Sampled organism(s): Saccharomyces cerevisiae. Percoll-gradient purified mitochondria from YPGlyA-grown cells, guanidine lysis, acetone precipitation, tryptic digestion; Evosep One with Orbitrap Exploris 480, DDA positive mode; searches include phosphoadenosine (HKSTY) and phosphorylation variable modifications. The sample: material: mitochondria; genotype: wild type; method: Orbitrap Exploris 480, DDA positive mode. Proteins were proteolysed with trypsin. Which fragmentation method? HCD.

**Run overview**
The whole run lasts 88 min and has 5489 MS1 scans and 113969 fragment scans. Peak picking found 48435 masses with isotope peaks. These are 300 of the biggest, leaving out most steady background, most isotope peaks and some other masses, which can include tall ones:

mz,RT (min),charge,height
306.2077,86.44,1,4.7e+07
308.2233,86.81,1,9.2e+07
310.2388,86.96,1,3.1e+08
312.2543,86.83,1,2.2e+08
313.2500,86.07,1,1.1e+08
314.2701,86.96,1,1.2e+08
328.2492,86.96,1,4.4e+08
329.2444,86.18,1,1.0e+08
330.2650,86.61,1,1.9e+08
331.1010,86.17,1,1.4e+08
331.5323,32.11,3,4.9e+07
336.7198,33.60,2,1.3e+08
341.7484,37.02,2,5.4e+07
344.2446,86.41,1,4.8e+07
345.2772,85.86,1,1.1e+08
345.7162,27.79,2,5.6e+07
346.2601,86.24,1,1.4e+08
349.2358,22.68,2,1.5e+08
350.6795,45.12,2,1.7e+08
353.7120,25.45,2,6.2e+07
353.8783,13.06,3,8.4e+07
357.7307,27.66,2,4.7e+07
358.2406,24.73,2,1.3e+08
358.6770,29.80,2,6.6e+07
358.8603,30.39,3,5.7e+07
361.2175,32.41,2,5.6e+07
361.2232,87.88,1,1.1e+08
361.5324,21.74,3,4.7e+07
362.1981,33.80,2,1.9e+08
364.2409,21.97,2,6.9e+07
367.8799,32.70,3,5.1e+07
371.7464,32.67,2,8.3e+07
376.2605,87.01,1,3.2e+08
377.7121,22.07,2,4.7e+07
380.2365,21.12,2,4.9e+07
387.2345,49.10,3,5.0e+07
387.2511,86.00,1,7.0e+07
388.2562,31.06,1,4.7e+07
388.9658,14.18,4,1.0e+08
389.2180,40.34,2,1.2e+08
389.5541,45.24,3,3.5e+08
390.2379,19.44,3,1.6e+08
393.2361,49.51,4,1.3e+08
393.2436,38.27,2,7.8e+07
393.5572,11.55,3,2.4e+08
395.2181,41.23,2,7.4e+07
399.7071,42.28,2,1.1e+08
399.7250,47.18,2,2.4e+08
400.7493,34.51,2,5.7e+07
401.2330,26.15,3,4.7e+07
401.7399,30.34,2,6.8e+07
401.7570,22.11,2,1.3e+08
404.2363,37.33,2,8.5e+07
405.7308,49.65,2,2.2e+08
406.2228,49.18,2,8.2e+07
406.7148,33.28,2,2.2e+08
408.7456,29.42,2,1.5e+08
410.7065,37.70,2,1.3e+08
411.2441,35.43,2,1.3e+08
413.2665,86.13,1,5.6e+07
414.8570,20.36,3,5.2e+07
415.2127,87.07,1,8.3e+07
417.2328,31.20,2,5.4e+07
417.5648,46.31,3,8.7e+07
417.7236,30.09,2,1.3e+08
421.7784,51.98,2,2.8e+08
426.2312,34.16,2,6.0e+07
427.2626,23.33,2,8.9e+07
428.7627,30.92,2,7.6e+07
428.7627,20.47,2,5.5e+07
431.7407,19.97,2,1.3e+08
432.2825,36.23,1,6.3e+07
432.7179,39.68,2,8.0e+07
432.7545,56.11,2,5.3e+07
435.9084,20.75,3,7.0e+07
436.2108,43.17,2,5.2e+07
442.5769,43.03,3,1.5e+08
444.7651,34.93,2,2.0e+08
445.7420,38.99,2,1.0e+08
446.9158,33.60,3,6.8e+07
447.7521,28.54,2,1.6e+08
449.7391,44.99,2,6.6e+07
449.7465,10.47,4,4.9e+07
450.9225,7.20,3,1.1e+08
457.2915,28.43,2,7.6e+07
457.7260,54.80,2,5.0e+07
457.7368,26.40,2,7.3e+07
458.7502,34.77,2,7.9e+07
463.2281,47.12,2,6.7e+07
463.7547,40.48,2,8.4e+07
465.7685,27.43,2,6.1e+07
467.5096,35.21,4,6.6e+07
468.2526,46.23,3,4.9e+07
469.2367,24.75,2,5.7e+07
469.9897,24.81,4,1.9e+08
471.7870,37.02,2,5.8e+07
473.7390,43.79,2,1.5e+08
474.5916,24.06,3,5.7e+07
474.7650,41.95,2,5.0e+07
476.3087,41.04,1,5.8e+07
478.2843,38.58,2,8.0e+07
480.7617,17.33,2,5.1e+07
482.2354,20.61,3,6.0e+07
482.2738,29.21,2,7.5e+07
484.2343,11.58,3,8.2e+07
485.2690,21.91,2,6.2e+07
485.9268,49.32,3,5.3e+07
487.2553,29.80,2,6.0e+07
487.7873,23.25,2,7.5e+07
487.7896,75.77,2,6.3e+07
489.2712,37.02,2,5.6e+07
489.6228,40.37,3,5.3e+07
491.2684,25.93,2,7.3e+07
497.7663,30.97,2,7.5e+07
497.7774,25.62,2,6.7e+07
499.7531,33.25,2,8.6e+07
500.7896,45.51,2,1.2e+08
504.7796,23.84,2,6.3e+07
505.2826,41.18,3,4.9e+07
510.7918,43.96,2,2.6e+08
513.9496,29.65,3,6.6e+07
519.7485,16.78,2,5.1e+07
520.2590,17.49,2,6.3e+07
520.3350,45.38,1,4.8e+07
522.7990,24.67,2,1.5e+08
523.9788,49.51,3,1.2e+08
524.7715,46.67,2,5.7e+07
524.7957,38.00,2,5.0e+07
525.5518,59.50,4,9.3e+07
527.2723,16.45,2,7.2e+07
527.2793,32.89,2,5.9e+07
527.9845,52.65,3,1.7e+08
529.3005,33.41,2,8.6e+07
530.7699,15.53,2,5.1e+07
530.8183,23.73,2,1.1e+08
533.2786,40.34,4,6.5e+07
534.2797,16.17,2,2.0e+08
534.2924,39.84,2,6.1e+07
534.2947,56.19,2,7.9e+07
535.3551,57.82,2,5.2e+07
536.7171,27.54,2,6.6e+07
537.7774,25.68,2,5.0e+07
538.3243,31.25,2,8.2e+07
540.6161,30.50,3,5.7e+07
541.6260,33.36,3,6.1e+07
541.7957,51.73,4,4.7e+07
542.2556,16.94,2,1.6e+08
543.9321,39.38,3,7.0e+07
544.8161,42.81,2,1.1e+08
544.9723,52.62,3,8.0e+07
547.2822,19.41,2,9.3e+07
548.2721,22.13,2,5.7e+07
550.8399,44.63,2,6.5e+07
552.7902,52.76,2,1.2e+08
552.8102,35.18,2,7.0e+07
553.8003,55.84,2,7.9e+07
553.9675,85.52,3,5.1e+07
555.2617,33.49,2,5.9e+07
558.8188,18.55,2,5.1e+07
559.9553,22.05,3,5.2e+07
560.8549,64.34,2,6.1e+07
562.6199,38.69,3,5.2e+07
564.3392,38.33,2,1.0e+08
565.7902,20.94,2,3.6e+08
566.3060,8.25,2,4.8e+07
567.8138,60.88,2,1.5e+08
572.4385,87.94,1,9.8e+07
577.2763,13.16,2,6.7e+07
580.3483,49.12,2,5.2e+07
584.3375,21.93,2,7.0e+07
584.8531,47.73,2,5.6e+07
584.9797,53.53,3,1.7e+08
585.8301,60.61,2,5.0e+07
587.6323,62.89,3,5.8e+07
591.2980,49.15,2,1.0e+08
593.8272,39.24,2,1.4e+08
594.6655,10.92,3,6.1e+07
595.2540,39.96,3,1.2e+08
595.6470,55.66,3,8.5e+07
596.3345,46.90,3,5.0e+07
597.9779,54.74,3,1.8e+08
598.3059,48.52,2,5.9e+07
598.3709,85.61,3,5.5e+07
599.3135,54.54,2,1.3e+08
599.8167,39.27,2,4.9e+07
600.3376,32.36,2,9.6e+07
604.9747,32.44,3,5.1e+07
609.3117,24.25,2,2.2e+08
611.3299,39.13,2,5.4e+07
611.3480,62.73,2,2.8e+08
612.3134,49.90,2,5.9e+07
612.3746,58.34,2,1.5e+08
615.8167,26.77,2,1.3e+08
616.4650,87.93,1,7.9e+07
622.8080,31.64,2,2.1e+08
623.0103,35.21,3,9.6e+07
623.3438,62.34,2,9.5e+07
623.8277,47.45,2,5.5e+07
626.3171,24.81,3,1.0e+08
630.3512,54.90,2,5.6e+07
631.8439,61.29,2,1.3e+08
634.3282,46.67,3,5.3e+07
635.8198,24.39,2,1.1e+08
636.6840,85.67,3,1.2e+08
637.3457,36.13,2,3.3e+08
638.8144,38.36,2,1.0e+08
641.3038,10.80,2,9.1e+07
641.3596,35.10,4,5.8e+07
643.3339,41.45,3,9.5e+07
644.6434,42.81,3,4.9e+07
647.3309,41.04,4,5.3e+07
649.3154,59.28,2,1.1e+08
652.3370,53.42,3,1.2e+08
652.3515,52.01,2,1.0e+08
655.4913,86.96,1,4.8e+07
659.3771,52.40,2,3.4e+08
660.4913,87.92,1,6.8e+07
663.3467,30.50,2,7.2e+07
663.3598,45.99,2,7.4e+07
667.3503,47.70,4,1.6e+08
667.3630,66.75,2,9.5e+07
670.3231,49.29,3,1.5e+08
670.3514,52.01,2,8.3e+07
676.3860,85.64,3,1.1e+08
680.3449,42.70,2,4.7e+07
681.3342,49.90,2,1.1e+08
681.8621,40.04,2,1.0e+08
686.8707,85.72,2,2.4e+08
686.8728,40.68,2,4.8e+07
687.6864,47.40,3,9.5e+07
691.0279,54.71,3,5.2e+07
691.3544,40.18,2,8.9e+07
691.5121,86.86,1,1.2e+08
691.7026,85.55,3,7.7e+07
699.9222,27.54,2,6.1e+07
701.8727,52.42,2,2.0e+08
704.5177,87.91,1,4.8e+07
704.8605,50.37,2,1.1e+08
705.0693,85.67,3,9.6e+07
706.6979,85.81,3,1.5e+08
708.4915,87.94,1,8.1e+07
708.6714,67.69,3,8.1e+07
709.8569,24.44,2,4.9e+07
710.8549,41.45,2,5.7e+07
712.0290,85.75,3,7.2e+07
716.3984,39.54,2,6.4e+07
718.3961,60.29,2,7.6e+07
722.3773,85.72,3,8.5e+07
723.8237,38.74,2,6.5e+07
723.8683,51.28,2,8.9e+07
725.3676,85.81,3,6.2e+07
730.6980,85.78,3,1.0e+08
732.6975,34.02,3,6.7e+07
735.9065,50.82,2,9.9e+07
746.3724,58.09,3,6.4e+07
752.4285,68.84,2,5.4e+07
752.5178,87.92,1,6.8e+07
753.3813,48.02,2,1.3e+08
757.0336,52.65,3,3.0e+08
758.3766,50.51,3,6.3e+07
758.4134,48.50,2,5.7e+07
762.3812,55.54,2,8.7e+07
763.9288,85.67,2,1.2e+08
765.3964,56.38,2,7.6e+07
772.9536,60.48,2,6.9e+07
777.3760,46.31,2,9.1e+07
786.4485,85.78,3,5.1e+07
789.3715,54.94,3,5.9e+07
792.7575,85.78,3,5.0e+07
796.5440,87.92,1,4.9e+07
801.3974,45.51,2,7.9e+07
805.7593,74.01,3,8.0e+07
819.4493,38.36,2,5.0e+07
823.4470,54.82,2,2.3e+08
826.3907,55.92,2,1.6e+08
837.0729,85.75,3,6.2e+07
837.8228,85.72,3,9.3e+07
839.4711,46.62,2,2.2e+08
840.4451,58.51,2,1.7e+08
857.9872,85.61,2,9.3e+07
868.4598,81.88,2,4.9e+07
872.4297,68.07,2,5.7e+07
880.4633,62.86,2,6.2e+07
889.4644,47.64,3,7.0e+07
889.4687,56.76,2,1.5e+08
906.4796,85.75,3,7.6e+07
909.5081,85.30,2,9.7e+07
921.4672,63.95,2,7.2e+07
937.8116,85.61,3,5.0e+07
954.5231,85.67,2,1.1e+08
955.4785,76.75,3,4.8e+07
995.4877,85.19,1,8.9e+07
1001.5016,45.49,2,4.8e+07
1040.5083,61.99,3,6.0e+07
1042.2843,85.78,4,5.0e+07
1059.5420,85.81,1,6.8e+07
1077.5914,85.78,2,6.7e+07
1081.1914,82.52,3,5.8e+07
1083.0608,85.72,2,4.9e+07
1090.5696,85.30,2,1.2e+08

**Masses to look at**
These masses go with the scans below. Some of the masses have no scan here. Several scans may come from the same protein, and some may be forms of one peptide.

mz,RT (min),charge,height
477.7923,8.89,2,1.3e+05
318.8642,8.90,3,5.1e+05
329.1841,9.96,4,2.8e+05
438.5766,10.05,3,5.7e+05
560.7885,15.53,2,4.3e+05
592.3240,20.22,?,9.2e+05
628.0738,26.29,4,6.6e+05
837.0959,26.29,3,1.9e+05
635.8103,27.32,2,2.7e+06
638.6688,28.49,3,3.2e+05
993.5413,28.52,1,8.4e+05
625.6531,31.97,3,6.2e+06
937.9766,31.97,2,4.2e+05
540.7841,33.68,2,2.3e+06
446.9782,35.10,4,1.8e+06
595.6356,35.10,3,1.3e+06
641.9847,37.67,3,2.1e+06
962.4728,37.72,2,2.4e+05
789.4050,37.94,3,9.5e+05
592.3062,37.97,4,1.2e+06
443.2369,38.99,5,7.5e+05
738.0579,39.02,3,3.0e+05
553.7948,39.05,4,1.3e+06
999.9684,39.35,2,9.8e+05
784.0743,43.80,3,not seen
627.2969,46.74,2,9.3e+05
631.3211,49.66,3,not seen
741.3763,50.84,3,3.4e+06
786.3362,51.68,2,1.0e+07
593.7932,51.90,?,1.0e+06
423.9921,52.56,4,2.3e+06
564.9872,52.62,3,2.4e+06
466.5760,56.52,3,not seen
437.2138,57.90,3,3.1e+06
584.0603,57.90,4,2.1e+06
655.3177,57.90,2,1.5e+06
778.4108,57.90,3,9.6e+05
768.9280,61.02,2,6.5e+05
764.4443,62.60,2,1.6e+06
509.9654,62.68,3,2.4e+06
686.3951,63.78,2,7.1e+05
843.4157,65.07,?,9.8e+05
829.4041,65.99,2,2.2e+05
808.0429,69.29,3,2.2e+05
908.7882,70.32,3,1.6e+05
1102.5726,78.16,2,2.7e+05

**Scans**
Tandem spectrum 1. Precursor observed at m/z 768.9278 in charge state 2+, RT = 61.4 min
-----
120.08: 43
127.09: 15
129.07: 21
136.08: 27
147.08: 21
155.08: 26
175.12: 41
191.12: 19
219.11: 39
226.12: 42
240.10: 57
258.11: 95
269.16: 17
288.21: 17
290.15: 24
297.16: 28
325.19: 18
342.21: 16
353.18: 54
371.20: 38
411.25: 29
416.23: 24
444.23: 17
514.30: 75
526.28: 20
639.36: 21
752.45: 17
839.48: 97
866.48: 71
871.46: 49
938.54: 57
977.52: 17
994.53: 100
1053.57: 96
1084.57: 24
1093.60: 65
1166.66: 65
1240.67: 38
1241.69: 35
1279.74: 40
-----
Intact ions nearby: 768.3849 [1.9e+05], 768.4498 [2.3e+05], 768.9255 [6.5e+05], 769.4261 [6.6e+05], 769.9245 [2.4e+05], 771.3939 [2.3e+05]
Matches:
* EQLLDVSLLDVHR - 99%
Source protein: Presequence protease, mitochondrial (CYM1, P32898)
Assignments:
175.12,y1
240.10,b2-H2O
258.11,b2
342.21,int(LLD)
353.18,b3-H2O
371.20,b3
411.25,y3
526.28,y4
639.36,y5
752.45,y6
839.48,y7
938.54,y8
994.53,b9-NH3
1053.57,y9
1166.66,y10
1279.74,y11
Likely also present: GPAAFVQGTTATIFR/2 at m/z 768.92, with b2 155.08, b3 226.12, b4 297.16, b5 444.23, y8 866.48, y10 1093.60, y11 1240.67

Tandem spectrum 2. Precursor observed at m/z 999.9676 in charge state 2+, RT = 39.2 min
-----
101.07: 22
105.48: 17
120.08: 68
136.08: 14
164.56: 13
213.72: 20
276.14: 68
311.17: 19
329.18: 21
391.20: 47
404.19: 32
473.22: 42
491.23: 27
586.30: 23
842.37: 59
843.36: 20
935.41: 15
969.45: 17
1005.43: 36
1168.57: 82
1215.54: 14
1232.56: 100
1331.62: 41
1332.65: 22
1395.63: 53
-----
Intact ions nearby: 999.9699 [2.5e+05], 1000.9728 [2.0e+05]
Matches:
* FQQSIYPSLNNSGGDPM(+15.99)K - 90%
Source protein: Presequence protease, mitochondrial (CYM1, P32898)
Assignments:
101.07,imm(Q)
120.08,imm(F)
136.08,imm(Y)
276.14,b2
311.17,int(QSI-H2O)
329.18,int(QSI)
391.20,y3
404.19,b3
473.22,b4-H2O
491.23,b4
586.30,b5-H2O
1215.54,y12-NH3
1232.56,y12
1331.62,y13-CH4SO
1395.63,y13

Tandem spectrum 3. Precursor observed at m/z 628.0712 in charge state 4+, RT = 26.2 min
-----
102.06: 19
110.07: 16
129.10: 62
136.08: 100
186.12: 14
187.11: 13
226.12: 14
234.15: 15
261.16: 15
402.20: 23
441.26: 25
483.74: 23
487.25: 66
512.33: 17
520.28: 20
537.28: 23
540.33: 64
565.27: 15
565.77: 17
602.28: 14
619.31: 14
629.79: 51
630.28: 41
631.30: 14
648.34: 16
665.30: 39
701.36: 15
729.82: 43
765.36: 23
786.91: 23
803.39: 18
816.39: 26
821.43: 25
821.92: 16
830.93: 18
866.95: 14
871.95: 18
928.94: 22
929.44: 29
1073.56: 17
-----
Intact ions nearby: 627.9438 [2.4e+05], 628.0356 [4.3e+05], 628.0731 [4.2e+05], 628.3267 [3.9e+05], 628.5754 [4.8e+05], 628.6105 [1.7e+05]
Matches:
* RGINVLPSYRDETASTTQATNSK - 90%
Source protein: Ribosome assembly protein RSM22, mitochondrial (RSM22, P36056)
Assignments:
102.06,imm(E)
129.10,y1-H2O
136.08,imm(Y)
234.15,y2
402.20,int(TTQA)
441.26,b4
512.33,a5
520.28,y5
540.33,b5
648.34,y6
786.91,b14++
821.43,b15-H2O++
821.92,b15-NH3++
871.95,b16-H2O++
928.94,y17++
929.44,y17++ 13C
Likely also present: RSHGEVHYYEAEAYDVDPENK/4 at m/z 627.79, with y2 261.16, y4 487.25, y5 602.28, y6 701.36, b7 803.39

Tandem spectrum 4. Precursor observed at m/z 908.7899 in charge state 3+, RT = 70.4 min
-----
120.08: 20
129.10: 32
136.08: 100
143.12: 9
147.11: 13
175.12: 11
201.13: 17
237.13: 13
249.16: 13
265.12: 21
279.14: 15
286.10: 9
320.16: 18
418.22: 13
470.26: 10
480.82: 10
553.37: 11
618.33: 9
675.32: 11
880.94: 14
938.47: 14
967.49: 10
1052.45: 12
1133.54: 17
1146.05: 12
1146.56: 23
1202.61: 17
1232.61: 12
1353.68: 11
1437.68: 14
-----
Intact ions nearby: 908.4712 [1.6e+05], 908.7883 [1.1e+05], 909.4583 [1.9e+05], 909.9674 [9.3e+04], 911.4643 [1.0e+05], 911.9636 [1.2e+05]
Matches:
* GVYLDSTLNPLLKQEDFDQEGWR via the M+1 peak - 90%
Source protein: Presequence protease, mitochondrial (CYM1, P32898)
Assignments:
120.08,imm(F)
129.10,a2
136.08,imm(Y)
175.12,y1
320.16,b3
418.22,y3
675.32,y5
880.94,y14++
967.49,b17++
1052.45,y8
1146.05,y19++
1146.56,y19++ 13C
1202.61,y20++

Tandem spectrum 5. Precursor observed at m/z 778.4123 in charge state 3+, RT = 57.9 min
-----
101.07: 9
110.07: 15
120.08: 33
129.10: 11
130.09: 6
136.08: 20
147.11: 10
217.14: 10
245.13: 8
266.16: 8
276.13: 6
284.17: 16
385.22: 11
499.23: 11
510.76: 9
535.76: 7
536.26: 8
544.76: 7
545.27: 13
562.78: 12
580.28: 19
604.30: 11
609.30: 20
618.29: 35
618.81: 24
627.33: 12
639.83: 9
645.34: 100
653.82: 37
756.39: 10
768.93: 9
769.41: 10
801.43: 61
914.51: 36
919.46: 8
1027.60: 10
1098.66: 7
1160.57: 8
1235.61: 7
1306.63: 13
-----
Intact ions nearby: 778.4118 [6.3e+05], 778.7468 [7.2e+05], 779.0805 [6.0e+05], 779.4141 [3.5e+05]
Matches:
* FPFQVHYTSQALLGVPYTHK - 99%
Source protein: Presequence protease, mitochondrial (CYM1, P32898)
Assignments:
101.07,imm(Q)
110.07,imm(H)
120.08,imm(F)
129.10,y1-H2O
130.09,y1-NH3
136.08,imm(Y)
147.11,y1
217.14,a2
245.13,b2
266.16,y2-H2O
276.13,int(FQ)
284.17,y2
385.22,y3
499.23,int(PYTH)
510.76,b8++
545.27,b9-H2O++
609.30,b10-H2O++
618.29,b10++
627.33,y5-H2O
645.34,y5
653.82,b11++
756.39,b6
801.43,y7
914.51,y8
919.46,b7
1027.60,y9
1235.61,b10
1306.63,b11

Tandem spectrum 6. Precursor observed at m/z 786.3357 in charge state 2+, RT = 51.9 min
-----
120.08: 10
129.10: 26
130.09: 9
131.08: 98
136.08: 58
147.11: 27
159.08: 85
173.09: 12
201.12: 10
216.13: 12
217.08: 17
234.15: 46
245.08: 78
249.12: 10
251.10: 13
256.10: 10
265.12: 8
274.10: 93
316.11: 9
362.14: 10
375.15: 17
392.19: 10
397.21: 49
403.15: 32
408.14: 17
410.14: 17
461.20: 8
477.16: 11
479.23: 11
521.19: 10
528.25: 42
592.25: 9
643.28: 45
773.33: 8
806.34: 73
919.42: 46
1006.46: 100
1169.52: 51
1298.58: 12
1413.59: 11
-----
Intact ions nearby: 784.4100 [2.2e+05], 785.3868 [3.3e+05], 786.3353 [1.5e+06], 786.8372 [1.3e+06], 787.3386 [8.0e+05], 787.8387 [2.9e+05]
Matches:
* SADEYSLYDMYSK - 99%
Source protein: Altered inheritance of mitochondria protein 41, mitochondrial (AIM41, Q12032)
Assignments:
129.10,y1-H2O
130.09,y1-NH3
131.08,a2
136.08,imm(Y)
147.11,y1
159.08,b2
201.12,int(SL)
216.13,y2-H2O
217.08,int(DE-CO)
234.15,y2
245.08,int(DE)
251.10,int(YS)
256.10,b3-H2O
274.10,b3
316.11,int(ADE)
375.15,a4
397.21,y3
403.15,b4
408.14,int(DEY)
410.14,int(YDM)
528.25,y4
643.28,y5
806.34,y6
919.42,y7
1006.46,y8
1169.52,y9
1413.59,y11

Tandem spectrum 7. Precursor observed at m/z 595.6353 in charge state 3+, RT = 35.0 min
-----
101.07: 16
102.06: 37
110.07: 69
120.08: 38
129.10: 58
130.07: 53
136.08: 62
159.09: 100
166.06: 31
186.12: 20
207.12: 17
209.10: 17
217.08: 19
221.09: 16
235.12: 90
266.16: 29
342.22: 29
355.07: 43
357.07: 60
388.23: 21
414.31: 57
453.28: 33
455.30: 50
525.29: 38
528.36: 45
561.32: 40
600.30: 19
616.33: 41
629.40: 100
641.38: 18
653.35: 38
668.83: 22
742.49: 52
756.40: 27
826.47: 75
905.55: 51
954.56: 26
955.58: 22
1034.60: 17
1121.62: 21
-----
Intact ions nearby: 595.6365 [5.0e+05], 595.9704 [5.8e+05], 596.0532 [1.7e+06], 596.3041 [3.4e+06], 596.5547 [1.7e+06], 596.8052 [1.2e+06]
Matches:
* LSTFHGNDFLQHVNR - 90%
Source protein: Ribosome assembly protein RSM22, mitochondrial (RSM22, P36056)
Assignments:
101.07,imm(Q)
110.07,imm(H)
120.08,imm(F)
388.23,y3
525.29,y4
600.30,y10++
653.35,y5
668.83,y11++

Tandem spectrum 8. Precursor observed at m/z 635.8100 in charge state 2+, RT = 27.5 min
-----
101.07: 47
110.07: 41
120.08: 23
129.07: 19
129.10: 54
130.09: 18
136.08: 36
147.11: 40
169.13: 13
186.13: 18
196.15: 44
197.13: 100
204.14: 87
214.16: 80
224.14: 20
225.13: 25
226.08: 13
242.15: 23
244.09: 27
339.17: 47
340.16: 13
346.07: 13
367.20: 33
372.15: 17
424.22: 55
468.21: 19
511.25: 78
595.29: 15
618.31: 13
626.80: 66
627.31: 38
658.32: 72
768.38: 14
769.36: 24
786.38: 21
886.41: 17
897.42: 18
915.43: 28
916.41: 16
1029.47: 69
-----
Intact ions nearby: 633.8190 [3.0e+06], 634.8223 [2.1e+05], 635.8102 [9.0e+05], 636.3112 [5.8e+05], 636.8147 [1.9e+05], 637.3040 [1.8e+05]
Matches:
* QLNEQFSGYGK - 99%
Source protein: Presequence protease, mitochondrial (CYM1, P32898)
Assignments:
101.07,a1
120.08,imm(F)
129.10,y1-H2O
130.09,y1-NH3
136.08,imm(Y)
147.11,y1
186.13,y2-H2O
204.14,y2
214.16,a2
224.14,b2-H2O
225.13,b2-NH3
226.08,int(NE-H2O)
242.15,b2
244.09,int(NE)
339.17,b3-NH3
367.20,y3
372.15,int(NEQ)
424.22,y4
468.21,b4-NH3
511.25,y5
595.29,b5-H2O
626.80,precursor-H2O++
658.32,y6
768.38,y7-H2O
769.36,y7-NH3
786.38,y7
886.41,b8-H2O
897.42,y8-H2O
915.43,y8
1029.47,y9

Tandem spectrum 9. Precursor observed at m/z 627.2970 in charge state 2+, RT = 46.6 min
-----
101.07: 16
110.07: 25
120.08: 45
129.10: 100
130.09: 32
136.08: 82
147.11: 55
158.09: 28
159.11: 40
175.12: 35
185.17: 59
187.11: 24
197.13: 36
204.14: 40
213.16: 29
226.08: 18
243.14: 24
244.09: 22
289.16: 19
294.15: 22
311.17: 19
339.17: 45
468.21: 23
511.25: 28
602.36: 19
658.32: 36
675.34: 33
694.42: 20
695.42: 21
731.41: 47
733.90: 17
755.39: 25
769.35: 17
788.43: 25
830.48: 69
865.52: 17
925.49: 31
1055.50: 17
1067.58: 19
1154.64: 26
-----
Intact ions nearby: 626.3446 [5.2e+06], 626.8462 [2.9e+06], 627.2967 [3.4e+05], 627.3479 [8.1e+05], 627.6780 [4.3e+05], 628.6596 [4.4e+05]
Against scan 8, this peptide measures about 17.03 Da lighter. Recurring here: that scan's y1, y2, y5 and y6.
Matches:
* (-17.03)-QLNEQFSGYGK - 99%
Source protein: Presequence protease, mitochondrial (CYM1, P32898)
Assignments:
101.07,imm(Q)
120.08,imm(F)
129.10,y1-H2O
130.09,y1-NH3
136.08,imm(Y)
147.11,y1
187.11,y2-NH3
197.13,a2
204.14,y2
311.17,a3
339.17,b3
468.21,b4
511.25,y5
658.32,y6
769.35,y7-NH3

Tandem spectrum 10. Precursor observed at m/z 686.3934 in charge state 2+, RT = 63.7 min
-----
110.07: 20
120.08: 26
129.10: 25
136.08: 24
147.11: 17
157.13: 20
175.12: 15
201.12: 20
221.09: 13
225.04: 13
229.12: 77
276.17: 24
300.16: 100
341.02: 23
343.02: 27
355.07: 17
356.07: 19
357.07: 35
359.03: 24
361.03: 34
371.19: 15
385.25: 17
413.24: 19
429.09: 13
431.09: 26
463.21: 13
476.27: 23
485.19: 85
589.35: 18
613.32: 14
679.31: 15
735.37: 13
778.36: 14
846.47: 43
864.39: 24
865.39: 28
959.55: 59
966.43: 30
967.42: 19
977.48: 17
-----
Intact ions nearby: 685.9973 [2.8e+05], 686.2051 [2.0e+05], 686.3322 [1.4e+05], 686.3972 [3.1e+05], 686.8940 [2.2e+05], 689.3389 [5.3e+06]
Matches:
* IDAIIEQLELSK - 99%
Source protein: Presequence protease, mitochondrial (CYM1, P32898)
Assignments:
129.10,y1-H2O
147.11,y1
201.12,a2
229.12,b2
300.16,b3
371.19,int(IEQ)
385.25,a4
413.24,b4
476.27,y4
846.47,y7
959.55,y8

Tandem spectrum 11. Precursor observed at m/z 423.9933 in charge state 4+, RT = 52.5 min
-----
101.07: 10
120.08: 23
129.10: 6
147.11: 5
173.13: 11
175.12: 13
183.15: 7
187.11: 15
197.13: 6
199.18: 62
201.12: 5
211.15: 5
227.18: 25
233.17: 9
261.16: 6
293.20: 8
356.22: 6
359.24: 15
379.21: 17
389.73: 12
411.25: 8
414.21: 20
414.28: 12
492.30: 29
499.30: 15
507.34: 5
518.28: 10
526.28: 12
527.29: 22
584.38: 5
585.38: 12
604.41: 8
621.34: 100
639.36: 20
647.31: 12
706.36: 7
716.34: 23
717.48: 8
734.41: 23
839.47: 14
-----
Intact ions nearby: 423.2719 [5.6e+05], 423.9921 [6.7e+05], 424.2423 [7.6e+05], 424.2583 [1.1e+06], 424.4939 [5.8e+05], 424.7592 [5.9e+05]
Compared with scan 1, this peptide measures about 156.10 Da heavier. The peaks in common include that scan's y1, y3, y4, y5 and y7. Shifted by that mass: that scan's b2 to 414.21 (b3 here), b3 to 527.29 (b4 here).
Matches:
* REQLLDVSLLDVHR - 99%
Source protein: Presequence protease, mitochondrial (CYM1, P32898)
Assignments:
101.07,imm(Q)
175.12,y1
411.25,y3
414.21,b3
499.30,a4
518.28,y9-H2O++
526.28,y4
527.29,b4
639.36,y5
839.47,y7

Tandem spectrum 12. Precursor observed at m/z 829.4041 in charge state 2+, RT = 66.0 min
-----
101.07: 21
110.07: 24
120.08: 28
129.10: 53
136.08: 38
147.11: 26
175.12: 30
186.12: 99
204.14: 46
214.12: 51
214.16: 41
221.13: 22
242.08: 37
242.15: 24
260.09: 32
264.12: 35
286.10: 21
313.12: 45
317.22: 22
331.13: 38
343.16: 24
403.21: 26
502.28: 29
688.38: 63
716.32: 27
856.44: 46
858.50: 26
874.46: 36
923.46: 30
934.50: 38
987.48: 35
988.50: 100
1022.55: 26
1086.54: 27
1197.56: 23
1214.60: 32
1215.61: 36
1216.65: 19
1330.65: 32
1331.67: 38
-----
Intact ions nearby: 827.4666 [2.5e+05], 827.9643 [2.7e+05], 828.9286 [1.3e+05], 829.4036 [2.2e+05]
Matches:
* DGSALQVMSNM(+15.99)LTFK - 95%
Source protein: Presequence protease, mitochondrial (CYM1, P32898)
Assignments:
101.07,imm(Q)
120.08,imm(F)
129.10,y1-H2O
147.11,y1
242.08,b3-H2O
260.09,b3
313.12,b4-H2O
331.13,b4
987.48,y8
1022.55,y9-CH4SO
1086.54,y9
1214.60,y10
1215.61,y10 13C
Likely also present: NVLDNLNWSVVNNR/2 at m/z 828.93, with y1 175.12, b2 214.12, y3 403.21, y4 502.28, y6 688.38, y7 874.46, y8 988.50, y11 1330.65

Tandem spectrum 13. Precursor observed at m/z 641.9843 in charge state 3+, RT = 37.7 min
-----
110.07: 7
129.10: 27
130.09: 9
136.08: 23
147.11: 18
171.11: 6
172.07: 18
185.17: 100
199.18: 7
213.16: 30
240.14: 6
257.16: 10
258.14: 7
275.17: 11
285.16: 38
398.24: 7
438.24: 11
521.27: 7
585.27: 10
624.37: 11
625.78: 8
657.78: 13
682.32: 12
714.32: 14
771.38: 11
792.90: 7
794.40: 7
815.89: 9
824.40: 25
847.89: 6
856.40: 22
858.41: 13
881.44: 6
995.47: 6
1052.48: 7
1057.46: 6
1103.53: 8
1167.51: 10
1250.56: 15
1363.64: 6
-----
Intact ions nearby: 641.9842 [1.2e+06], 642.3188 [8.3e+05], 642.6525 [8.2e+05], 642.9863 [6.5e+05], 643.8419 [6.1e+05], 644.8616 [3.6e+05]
Matches:
* VLGNLLM(+15.99)DGHSSVM(+15.99)YQK - 99%
Source protein: Presequence protease, mitochondrial (CYM1, P32898)
Assignments:
110.07,imm(H)
129.10,y1-H2O
130.09,y1-NH3
136.08,imm(Y)
147.11,y1
171.11,int(LG)
172.07,int(GN)
185.17,a2
213.16,b2
257.16,y2-H2O
258.14,y2-NH3
275.17,y2
285.16,int(LGN)
398.24,int(LGNL)
438.24,y3
521.27,y4-CH4SO
585.27,y4
625.78,y11-CH4SO++
657.78,y11++
682.32,y12-CH4SO++
714.32,y12++
771.38,y6
824.40,y15-CH4SO++
847.89,y15-NH3++
856.40,y15++
858.41,y7
995.47,y8
1052.48,y9
1167.51,y10
1250.56,y11-CH4SO
1363.64,y12-CH4SO

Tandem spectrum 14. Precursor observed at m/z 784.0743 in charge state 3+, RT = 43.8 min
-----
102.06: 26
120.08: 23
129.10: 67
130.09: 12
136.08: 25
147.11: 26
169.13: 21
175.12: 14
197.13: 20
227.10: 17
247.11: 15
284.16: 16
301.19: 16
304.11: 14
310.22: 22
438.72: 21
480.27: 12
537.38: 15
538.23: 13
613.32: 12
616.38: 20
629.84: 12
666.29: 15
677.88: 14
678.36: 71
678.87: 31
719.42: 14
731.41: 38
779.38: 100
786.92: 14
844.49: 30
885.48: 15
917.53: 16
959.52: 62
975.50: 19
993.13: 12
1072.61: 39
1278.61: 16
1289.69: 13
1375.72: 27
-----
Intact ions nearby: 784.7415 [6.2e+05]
Matches:
* KYMDQLPVSSELDIDQNVKK - 99%
Source protein: Altered inheritance of mitochondria protein 41, mitochondrial (AIM41, Q12032)
Assignments:
102.06,imm(E)
129.10,y1-H2O
130.09,y1-NH3
136.08,imm(Y)
147.11,y1
169.13,int(PV-CO)
197.13,int(PV)
284.16,int(PVS)
304.11,int(SSE)
310.22,int(LPV)
438.72,b7++
480.27,y8++
538.23,b4
613.32,int(PVSSEL)
616.38,y5
666.29,b5
731.41,y6
779.38,b6
844.49,y7
959.52,y8
975.50,b8
1072.61,y9
1278.61,b11
1375.72,y12

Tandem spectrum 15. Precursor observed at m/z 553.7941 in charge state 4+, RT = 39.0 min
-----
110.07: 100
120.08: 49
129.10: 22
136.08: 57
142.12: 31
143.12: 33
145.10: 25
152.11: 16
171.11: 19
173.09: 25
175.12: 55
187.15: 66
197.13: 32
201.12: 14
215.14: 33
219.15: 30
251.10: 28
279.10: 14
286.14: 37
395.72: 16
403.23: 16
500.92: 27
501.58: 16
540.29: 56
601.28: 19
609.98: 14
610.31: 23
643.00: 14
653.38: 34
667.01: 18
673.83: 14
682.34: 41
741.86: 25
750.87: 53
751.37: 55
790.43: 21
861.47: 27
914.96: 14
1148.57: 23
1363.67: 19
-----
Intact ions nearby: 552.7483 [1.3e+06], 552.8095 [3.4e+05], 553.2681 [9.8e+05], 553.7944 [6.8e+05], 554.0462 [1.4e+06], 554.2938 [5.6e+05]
Matches:
* LTAVDLVHSQTGAEHLHIDR - 99%
Source protein: Presequence protease, mitochondrial (CYM1, P32898)
Assignments:
110.07,imm(H)
143.12,int(AV-CO)
145.10,int(TA-CO)
171.11,int(AV)
173.09,int(TA)
175.12,y1
187.15,a2
197.13,b2-H2O
215.14,b2
286.14,int(AVD)
395.72,y6++
403.23,y3
500.92,y13+++
540.29,y4
609.98,y16+++
610.31,y16+++ 13C
643.00,y17+++
653.38,y5
673.83,y12-NH3++
682.34,y12++
741.86,y13-H2O++
750.87,y13++
751.37,y13++ 13C
790.43,y6
1148.57,y10
1363.67,y12

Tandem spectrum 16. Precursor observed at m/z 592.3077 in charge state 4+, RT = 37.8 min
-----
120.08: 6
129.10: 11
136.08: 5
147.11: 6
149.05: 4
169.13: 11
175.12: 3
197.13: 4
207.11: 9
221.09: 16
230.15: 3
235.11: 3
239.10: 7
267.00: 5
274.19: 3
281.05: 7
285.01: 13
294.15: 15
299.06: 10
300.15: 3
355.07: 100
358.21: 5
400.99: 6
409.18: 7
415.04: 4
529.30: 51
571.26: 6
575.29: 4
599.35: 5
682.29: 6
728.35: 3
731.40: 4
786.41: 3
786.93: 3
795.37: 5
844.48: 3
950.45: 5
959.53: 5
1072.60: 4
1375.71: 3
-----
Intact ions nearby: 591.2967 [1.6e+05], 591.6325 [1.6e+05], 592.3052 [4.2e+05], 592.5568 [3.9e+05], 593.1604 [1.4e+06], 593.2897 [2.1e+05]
Against scan 14, this peptide measures about 16.00 Da heavier. Recurring here: scan 14's y1, y6, y7, y8, y9 and y12. Shifted by that mass: scan 14's b5 to 682.29, b6 to 795.37.
Matches:
* KYM(+15.99)DQLPVSSELDIDQNVKK - 90%
Source protein: Altered inheritance of mitochondria protein 41, mitochondrial (AIM41, Q12032)
Assignments:
129.10,y1-H2O
136.08,imm(Y)
147.11,y1
358.21,y9+++
599.35,y5-NH3
682.29,b5
731.40,y6
786.41,y14++
795.37,b6
844.48,y7
959.53,y8
1072.60,y9
1375.71,y12

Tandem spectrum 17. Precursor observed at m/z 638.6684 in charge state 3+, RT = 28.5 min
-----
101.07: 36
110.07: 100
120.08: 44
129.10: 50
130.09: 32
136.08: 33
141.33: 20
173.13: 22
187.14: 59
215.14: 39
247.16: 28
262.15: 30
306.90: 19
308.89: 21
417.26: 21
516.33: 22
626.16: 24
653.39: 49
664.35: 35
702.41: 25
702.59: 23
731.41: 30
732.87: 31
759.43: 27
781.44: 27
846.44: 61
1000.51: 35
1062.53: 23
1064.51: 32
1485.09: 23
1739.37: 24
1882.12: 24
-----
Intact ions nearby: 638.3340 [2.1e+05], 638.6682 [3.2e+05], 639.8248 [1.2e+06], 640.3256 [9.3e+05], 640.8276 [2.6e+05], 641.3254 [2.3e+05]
Matches:
* LSTFHGNDFLQHVNRK via the M+1 peak - 90%
Source protein: Ribosome assembly protein RSM22, mitochondrial (RSM22, P36056)
Assignments:
101.07,imm(Q)
110.07,imm(H)
120.08,imm(F)
129.10,y1-H2O
130.09,y1-NH3
173.13,a2
417.26,y3
516.33,y4
653.39,y5
664.35,y11++
732.87,y12++
781.44,y6

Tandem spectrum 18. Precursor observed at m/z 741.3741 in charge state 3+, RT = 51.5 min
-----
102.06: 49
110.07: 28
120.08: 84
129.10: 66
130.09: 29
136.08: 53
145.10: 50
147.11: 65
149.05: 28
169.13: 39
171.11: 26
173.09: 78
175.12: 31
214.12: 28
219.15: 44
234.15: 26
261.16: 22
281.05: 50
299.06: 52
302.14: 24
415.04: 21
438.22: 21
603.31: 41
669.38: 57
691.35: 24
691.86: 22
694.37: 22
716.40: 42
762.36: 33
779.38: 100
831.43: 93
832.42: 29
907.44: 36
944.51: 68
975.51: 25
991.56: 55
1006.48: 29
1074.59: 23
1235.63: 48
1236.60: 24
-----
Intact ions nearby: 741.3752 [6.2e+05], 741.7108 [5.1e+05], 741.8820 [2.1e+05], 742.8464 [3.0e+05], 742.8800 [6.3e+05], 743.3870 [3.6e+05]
Compared with scan 14, this peptide measures about 128.10 Da lighter. Recurring here: scan 14's b6, b8 and y1. Shifted by that mass: scan 14's y6 to 603.31 (y5 here), y7 to 716.40 (y6 here), y8 to 831.43 (y7 here), y9 to 944.51 (y8 here).
Matches:
* KYMDQLPVSSELDIDQNVK - 90%
Source protein: Altered inheritance of mitochondria protein 41, mitochondrial (AIM41, Q12032)
Assignments:
102.06,imm(E)
129.10,y1-H2O
130.09,y1-NH3
136.08,imm(Y)
147.11,y1
603.31,y5
716.40,y6
762.36,b6-NH3
779.38,b6
831.43,y7
944.51,y8
975.51,b8

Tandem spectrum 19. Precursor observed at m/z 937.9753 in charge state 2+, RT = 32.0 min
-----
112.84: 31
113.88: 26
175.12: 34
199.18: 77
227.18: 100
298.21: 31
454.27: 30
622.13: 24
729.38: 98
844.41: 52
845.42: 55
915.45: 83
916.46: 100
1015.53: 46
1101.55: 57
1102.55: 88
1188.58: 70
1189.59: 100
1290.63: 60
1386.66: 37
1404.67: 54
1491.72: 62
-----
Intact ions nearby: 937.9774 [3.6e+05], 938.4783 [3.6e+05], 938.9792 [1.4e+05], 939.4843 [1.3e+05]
Matches:
* LLASSNTSSVADAGHAFAR - 90%
Source protein: Presequence protease, mitochondrial (CYM1, P32898)
Assignments:
175.12,y1
199.18,a2
227.18,b2
298.21,b3
454.27,b5-H2O
729.38,y7
844.41,y8
915.45,y9
1101.55,y11
1188.58,y12
1189.59,y12 13C
1386.66,y14-NH3

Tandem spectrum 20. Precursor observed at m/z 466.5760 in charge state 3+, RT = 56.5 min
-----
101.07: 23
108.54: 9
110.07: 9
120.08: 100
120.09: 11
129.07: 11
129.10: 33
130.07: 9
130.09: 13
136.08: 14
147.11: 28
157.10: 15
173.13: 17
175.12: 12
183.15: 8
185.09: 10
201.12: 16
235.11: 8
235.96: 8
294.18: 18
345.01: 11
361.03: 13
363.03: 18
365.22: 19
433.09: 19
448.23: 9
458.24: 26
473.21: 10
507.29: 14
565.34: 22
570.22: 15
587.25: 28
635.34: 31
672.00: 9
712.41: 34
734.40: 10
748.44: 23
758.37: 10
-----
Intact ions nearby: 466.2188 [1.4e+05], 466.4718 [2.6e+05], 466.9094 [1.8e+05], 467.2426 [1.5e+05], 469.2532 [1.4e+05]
Matches:
* DDKNNVFSIAFK - 99%
Source protein: Presequence protease, mitochondrial (CYM1, P32898)
Assignments:
120.08,imm(F)
129.10,y1-H2O
130.09,y1-NH3
147.11,y1
173.13,int(SI-CO)
201.12,int(SI)
235.11,int(FS)
294.18,y2
365.22,y3
473.21,b4
565.34,y5
570.22,b5-NH3
587.25,b5
712.41,y6

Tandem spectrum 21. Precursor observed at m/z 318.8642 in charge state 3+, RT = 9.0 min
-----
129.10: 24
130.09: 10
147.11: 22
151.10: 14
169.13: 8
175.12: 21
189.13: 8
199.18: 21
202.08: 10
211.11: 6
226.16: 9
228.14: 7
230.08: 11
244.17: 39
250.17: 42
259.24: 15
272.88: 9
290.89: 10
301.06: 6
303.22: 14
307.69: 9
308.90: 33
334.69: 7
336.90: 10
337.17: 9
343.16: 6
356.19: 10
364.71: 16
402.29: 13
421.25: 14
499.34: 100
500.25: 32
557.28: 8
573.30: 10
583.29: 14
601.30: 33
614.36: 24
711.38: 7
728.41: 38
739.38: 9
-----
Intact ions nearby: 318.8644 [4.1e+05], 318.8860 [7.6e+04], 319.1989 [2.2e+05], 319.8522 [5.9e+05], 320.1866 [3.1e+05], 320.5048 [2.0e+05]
Matches:
* IINDPVKR - 99%
Source protein: Ribosome assembly protein RSM22, mitochondrial (RSM22, P36056)
Assignments:
175.12,y1
199.18,a2
202.08,int(ND-CO)
228.14,int(IN)
230.08,int(ND)
250.17,y4++
303.22,y2
307.69,y5++
343.16,int(IND)
356.19,y6-NH3++
364.71,y6++
402.29,y3
421.25,y7++
499.34,y4
614.36,y5
711.38,y6-NH3
728.41,y6

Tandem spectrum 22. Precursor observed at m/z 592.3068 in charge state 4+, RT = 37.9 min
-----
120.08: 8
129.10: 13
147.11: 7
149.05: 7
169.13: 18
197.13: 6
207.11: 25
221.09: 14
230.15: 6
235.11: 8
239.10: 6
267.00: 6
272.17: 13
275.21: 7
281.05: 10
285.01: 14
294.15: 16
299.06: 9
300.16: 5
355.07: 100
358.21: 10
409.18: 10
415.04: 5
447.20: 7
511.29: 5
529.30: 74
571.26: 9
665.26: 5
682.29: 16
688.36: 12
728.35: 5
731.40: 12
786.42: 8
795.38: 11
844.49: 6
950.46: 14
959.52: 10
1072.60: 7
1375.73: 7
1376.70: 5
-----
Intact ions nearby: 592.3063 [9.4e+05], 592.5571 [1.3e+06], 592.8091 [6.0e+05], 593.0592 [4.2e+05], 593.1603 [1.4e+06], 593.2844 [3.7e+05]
The same precursor as scan 16 and at about the same time. The peaks in common include scan 16's y1, y6, y7, y8, y9, y9+++, y12 and y14++.
Matches:
* KYM(+15.99)DQLPVSSELDIDQNVKK - 90%
Source protein: Altered inheritance of mitochondria protein 41, mitochondrial (AIM41, Q12032)
Assignments:
129.10,y1-H2O
147.11,y1
275.21,y2
358.21,y9+++
665.26,b5-NH3
682.29,b5
688.36,y12++
731.40,y6
786.42,y14++
795.38,b6
844.49,y7
959.52,y8
1072.60,y9
1375.73,y12

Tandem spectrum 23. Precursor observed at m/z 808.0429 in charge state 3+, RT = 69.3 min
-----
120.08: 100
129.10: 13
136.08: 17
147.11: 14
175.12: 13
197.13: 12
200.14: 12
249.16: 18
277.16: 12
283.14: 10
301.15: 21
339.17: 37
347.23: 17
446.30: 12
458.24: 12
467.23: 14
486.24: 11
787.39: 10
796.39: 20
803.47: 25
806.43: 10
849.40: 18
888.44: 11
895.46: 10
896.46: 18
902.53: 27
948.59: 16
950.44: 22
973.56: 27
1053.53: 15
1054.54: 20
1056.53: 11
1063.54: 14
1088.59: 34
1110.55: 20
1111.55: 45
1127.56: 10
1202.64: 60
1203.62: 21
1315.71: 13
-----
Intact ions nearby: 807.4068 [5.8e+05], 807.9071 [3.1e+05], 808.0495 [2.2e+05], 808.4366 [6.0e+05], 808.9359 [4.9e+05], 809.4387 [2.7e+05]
Matches:
* YIVDTNNMNFFITSDSDVQAK - 90%
Source protein: Presequence protease, mitochondrial (CYM1, P32898)
Assignments:
120.08,imm(F)
129.10,y1-H2O
136.08,imm(Y)
147.11,y1
200.14,y2-H2O
249.16,a2
277.16,b2
849.40,y8
950.44,y9
1063.54,y10

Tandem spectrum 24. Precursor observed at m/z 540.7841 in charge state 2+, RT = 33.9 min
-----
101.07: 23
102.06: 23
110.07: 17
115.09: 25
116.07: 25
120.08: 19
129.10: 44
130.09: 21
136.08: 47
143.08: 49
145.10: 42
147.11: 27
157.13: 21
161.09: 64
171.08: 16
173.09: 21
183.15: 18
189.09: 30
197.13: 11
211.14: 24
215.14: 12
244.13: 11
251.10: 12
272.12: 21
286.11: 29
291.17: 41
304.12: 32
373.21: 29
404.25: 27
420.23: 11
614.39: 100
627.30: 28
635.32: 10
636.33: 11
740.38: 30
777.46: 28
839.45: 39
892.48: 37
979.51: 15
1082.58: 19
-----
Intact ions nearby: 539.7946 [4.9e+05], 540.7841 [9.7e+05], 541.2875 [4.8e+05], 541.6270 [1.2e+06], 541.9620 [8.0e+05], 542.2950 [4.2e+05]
Matches:
* TSDYPLIGSK - 99%
Source protein: Presequence protease, mitochondrial (CYM1, P32898)
Assignments:
129.10,y1-H2O
130.09,y1-NH3
136.08,imm(Y)
147.11,y1
161.09,a2
171.08,b2-H2O
183.15,int(PL-CO)
189.09,b2
211.14,int(PL)
286.11,b3-H2O
291.17,y3
304.12,b3
404.25,y4
614.39,y6
777.46,y7
892.48,y8
979.51,y9
Likely also present: AAEIGVSGVVLSNHGGR/3 at m/z 541.63, with b2 143.08, b3 272.12, y6 627.30, y7 740.38, y8 839.45, y11 1082.58

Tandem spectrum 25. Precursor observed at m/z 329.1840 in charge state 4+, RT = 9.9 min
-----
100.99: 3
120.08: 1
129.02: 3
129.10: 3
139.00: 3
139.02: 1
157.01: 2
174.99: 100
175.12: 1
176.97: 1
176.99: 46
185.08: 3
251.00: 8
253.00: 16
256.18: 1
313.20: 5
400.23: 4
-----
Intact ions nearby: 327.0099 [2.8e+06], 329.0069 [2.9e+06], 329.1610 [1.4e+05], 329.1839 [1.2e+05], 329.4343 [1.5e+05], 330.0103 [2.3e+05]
Matches:
* RVGPDNFKPQR - 90%
Source protein: Ribosome assembly protein RSM22, mitochondrial (RSM22, P36056)
Assignments:
120.08,imm(F)
175.12,y1
256.18,b2
313.20,b3
400.23,y3

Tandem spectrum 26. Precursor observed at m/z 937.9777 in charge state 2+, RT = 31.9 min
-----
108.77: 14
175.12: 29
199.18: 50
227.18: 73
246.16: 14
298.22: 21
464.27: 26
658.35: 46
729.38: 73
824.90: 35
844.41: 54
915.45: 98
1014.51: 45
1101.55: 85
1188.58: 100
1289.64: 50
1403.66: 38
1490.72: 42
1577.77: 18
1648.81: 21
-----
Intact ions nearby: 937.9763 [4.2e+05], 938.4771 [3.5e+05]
Same precursor as scan 19 and at about the same time. Recurring here: scan 19's b2, b3, y1, y7, y8, y9, y11 and y12.
Matches:
* LLASSNTSSVADAGHAFAR - 99%
Source protein: Presequence protease, mitochondrial (CYM1, P32898)
Assignments:
175.12,y1
199.18,a2
227.18,b2
246.16,y2
298.22,b3
464.27,y4
658.35,y6
729.38,y7
824.90,y17++
844.41,y8
915.45,y9
1014.51,y10
1101.55,y11
1188.58,y12
1289.64,y13
1403.66,y14
1490.72,y15
1577.77,y16
1648.81,y17

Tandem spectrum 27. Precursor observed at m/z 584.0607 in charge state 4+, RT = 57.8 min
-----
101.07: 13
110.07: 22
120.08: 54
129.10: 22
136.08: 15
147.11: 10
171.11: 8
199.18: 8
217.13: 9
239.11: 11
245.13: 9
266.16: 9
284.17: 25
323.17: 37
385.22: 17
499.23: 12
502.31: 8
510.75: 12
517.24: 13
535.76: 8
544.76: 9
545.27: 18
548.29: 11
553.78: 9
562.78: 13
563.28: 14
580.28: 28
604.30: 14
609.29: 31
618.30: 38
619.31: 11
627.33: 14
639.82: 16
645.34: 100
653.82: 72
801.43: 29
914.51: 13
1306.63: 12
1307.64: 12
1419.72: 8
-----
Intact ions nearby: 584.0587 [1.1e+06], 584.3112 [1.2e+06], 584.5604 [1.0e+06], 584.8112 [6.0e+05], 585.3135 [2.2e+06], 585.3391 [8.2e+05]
The same neutral mass as scan 5, at another charge and at about the same time. Recurring here: that scan's b11, b11++, y1, y2, y3, y5, y7 and y8.
Matches:
* FPFQVHYTSQALLGVPYTHK - 99%
Source protein: Presequence protease, mitochondrial (CYM1, P32898)
Assignments:
101.07,imm(Q)
110.07,imm(H)
120.08,imm(F)
129.10,y1-H2O
136.08,imm(Y)
147.11,y1
171.11,int(LG)
217.13,a2
239.11,int(TH)
245.13,b2
266.16,y2-H2O
284.17,y2
323.17,y5++
385.22,y3
499.23,int(PYTH)
510.75,b8++
545.27,b9-H2O++
548.29,y4
609.29,b10-H2O++
618.30,b10++
627.33,y5-H2O
645.34,y5
653.82,b11++
801.43,y7
914.51,y8
1306.63,b11
1307.64,b11 13C
1419.72,b12

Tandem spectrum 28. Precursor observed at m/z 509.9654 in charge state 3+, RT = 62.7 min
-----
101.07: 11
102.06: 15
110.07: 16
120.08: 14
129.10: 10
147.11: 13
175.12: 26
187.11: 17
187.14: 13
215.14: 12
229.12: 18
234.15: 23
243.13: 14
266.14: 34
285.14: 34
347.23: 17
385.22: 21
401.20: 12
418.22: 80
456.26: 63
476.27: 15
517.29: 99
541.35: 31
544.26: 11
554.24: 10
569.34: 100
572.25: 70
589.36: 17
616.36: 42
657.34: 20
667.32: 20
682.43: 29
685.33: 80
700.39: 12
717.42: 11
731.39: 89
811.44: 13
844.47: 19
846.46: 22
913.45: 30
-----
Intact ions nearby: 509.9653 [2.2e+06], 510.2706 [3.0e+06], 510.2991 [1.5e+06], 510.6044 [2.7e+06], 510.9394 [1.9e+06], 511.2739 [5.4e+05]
Against scan 10, this peptide measures about 156.10 Da heavier. Recurring here: that scan's y1, y4 and y7. Moved by the same mass: that scan's b2 to 385.22 (b3 here), b3 to 456.26 (b4 here), b4 to 569.34 (b5 here).
Matches:
* RIDAIIEQLELSK - 99%
Source protein: Presequence protease, mitochondrial (CYM1, P32898)
Assignments:
101.07,imm(Q)
102.06,imm(E)
129.10,y1-H2O
147.11,y1
234.15,y2
347.23,y3
385.22,b3
456.26,b4
476.27,y4
541.35,a5
569.34,b5
589.36,y5
682.43,b6
700.39,y6-NH3
717.42,y6
846.46,y7

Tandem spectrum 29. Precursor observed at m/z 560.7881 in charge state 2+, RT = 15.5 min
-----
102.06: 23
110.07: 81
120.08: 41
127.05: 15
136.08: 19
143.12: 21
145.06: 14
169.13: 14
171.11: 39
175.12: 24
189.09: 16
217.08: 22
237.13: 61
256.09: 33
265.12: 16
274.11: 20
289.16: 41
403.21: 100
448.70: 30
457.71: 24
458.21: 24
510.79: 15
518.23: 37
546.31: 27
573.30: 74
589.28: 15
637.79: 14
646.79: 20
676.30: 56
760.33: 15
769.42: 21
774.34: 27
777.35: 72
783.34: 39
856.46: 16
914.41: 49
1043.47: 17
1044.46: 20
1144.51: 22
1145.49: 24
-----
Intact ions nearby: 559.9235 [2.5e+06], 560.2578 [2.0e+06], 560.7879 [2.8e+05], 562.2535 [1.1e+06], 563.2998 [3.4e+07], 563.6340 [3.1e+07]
Matches:
* TYSPVPNTGGK - 90%
Source protein: Peptidyl-tRNA hydrolase (PTH1, P38876)
Assignments:
136.08,imm(Y)
237.13,a2
265.12,b2
573.30,y6
769.42,y8
856.46,y9

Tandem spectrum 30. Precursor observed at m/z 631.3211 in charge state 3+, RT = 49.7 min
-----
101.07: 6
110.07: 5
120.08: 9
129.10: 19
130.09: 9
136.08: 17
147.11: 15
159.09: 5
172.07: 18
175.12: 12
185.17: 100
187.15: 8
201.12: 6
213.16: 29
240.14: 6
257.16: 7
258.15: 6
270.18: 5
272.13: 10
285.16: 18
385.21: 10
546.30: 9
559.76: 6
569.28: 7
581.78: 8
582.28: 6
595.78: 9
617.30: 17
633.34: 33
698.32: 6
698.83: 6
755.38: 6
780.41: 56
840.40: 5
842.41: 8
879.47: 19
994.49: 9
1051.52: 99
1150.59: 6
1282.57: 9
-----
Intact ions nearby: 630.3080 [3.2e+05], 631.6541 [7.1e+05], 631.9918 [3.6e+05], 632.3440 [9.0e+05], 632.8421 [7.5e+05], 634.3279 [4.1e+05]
Against scan 13, the neutral mass is about 31.99 Da lighter. The peaks in common include that scan's b2 and y1. Moved by the same mass, divided by the ion's charge: scan 13's y12++ to 698.32, y15++ to 840.40.
Matches:
* VLGNLLMDGHSSVMYQK - 99%
Source protein: Presequence protease, mitochondrial (CYM1, P32898)
Assignments:
101.07,imm(Q)
110.07,imm(H)
129.10,y1-H2O
130.09,y1-NH3
136.08,imm(Y)
147.11,y1
185.17,a2
213.16,b2
257.16,y2-H2O
258.15,y2-NH3
270.18,b3
285.16,int(LGN)
569.28,y4
698.32,y12++
698.83,y12++ 13C
755.38,y6
840.40,y15++
842.41,y7
1282.57,y11

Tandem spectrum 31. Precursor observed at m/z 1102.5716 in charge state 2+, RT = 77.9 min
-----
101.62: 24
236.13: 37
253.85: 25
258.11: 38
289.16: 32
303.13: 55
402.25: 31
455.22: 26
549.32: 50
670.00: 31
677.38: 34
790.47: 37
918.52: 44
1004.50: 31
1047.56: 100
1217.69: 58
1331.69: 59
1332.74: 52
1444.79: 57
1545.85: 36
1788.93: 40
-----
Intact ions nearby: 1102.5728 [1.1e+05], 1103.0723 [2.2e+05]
Matches:
* SSGAINETLNGIEQLQFINR - 99%
Source protein: Presequence protease, mitochondrial (CYM1, P32898)
Assignments:
258.11,int(EQ)
289.16,y2
303.13,b4
402.25,y3
549.32,y4
677.38,y5
790.47,y6
918.52,y7
1047.56,y8
1217.69,y10
1331.69,y11
1444.79,y12
1545.85,y13
1788.93,y15

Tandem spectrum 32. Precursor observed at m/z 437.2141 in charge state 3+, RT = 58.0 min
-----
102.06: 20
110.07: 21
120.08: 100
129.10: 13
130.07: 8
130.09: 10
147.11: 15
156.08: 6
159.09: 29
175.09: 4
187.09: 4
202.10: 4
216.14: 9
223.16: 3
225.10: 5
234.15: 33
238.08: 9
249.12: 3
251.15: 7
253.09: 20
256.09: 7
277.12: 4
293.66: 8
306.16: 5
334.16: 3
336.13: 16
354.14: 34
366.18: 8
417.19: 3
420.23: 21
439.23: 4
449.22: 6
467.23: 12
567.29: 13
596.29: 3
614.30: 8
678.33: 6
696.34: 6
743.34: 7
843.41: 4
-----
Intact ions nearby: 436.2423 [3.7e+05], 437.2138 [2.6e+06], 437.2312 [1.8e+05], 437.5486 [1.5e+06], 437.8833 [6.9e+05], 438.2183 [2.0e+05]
Matches:
* TDHIFEFWSK - 99%
Source protein: Presequence protease, mitochondrial (CYM1, P32898)
Assignments:
102.06,imm(E)
110.07,imm(H)
120.08,imm(F)
129.10,y1-H2O
130.09,y1-NH3
147.11,y1
159.09,imm(W)
202.10,y3-NH3++
216.14,y2-H2O
223.16,int(HI-CO)
225.10,int(DH-CO)
234.15,y2
249.12,int(FE-CO)
251.15,int(HI)
253.09,int(DH)
277.12,int(FE)
306.16,int(FW-CO)
334.16,int(FW)
336.13,b3-H2O
354.14,b3
366.18,int(DHI)
420.23,y3
439.23,a4
449.22,b4-H2O
467.23,b4
567.29,y4
596.29,b5-H2O
614.30,b5
678.33,y5-H2O
696.34,y5
743.34,b6
843.41,y6

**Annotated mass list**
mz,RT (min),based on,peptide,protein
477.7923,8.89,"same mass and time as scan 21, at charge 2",IINDPVKR,RSM22
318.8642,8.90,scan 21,IINDPVKR,RSM22
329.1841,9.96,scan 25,RVGPDNFKPQR,RSM22
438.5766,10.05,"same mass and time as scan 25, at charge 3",RVGPDNFKPQR,RSM22
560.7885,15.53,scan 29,TYSPVPNTGGK,PTH1
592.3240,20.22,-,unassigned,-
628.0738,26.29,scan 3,RGINVLPSYRDETASTTQATNSK,RSM22
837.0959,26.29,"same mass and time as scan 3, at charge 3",RGINVLPSYRDETASTTQATNSK,RSM22
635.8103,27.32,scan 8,QLNEQFSGYGK,CYM1
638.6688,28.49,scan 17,LSTFHGNDFLQHVNRK via the M+1 peak,RSM22
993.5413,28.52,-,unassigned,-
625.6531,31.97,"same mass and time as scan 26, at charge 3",LLASSNTSSVADAGHAFAR,CYM1
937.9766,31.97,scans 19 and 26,LLASSNTSSVADAGHAFAR,CYM1
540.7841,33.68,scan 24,TSDYPLIGSK,CYM1
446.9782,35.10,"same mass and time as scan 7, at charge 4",LSTFHGNDFLQHVNR,RSM22
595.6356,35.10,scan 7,LSTFHGNDFLQHVNR,RSM22
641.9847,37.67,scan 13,VLGNLLM(+15.99)DGHSSVM(+15.99)YQK,CYM1
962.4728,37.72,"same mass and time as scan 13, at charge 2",VLGNLLM(+15.99)DGHSSVM(+15.99)YQK,CYM1
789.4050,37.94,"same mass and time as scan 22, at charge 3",KYM(+15.99)DQLPVSSELDIDQNVKK,AIM41
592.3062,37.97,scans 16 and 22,KYM(+15.99)DQLPVSSELDIDQNVKK,AIM41
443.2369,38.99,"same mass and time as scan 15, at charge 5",LTAVDLVHSQTGAEHLHIDR,CYM1
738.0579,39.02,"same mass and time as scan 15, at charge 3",LTAVDLVHSQTGAEHLHIDR,CYM1
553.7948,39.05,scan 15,LTAVDLVHSQTGAEHLHIDR,CYM1
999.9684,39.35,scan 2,FQQSIYPSLNNSGGDPM(+15.99)K,CYM1
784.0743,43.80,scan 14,KYMDQLPVSSELDIDQNVKK,AIM41
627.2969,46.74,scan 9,(-17.03)-QLNEQFSGYGK,CYM1
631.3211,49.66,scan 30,VLGNLLMDGHSSVMYQK,CYM1
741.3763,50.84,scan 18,KYMDQLPVSSELDIDQNVK,AIM41
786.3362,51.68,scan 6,SADEYSLYDMYSK,AIM41
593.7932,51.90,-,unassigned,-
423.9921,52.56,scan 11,REQLLDVSLLDVHR,CYM1
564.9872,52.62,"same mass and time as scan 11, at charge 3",REQLLDVSLLDVHR,CYM1
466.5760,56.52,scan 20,DDKNNVFSIAFK,CYM1
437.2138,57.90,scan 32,TDHIFEFWSK,CYM1
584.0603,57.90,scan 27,FPFQVHYTSQALLGVPYTHK,CYM1
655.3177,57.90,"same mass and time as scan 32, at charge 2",TDHIFEFWSK,CYM1
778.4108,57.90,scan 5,FPFQVHYTSQALLGVPYTHK,CYM1
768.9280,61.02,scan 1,EQLLDVSLLDVHR,CYM1
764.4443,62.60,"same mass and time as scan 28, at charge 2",RIDAIIEQLELSK,CYM1
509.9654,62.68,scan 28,RIDAIIEQLELSK,CYM1
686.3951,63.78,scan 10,IDAIIEQLELSK,CYM1
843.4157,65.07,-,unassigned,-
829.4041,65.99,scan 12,DGSALQVMSNM(+15.99)LTFK,CYM1
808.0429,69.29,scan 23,YIVDTNNMNFFITSDSDVQAK,CYM1
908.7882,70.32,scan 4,GVYLDSTLNPLLKQEDFDQEGWR via the M+1 peak,CYM1
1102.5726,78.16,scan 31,SSGAINETLNGIEQLQFINR,CYM1

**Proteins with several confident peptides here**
- Scans 1, 2, 4, 5, 8, 9, 10, 11, 12, 13, 15, 19, 20, 23, 24, 26, 27, 28, 30, 31 and 32: 17 peptides of Presequence protease, mitochondrial (CYM1, P32898). These scans cover residues 42-73, 141-163, 201-218, 256-266, 323-339, 399-411, 647-656, 676-694, 703-722, 747-767, 792-801, 809-843 and 942-955 of its 989 residues.
- Scans 3, 7, 17, 21 and 25: 5 peptides of Ribosome assembly protein RSM22, mitochondrial (RSM22, P36056). These scans cover residues 38-60, 153-163, 497-504 and 613-628 of its 628 residues.
- Scans 6, 14, 16, 18 and 22: 3 peptides of Altered inheritance of mitochondria protein 41, mitochondrial (AIM41, Q12032). These scans cover residues 69-81 and 114-133 of its 185 residues.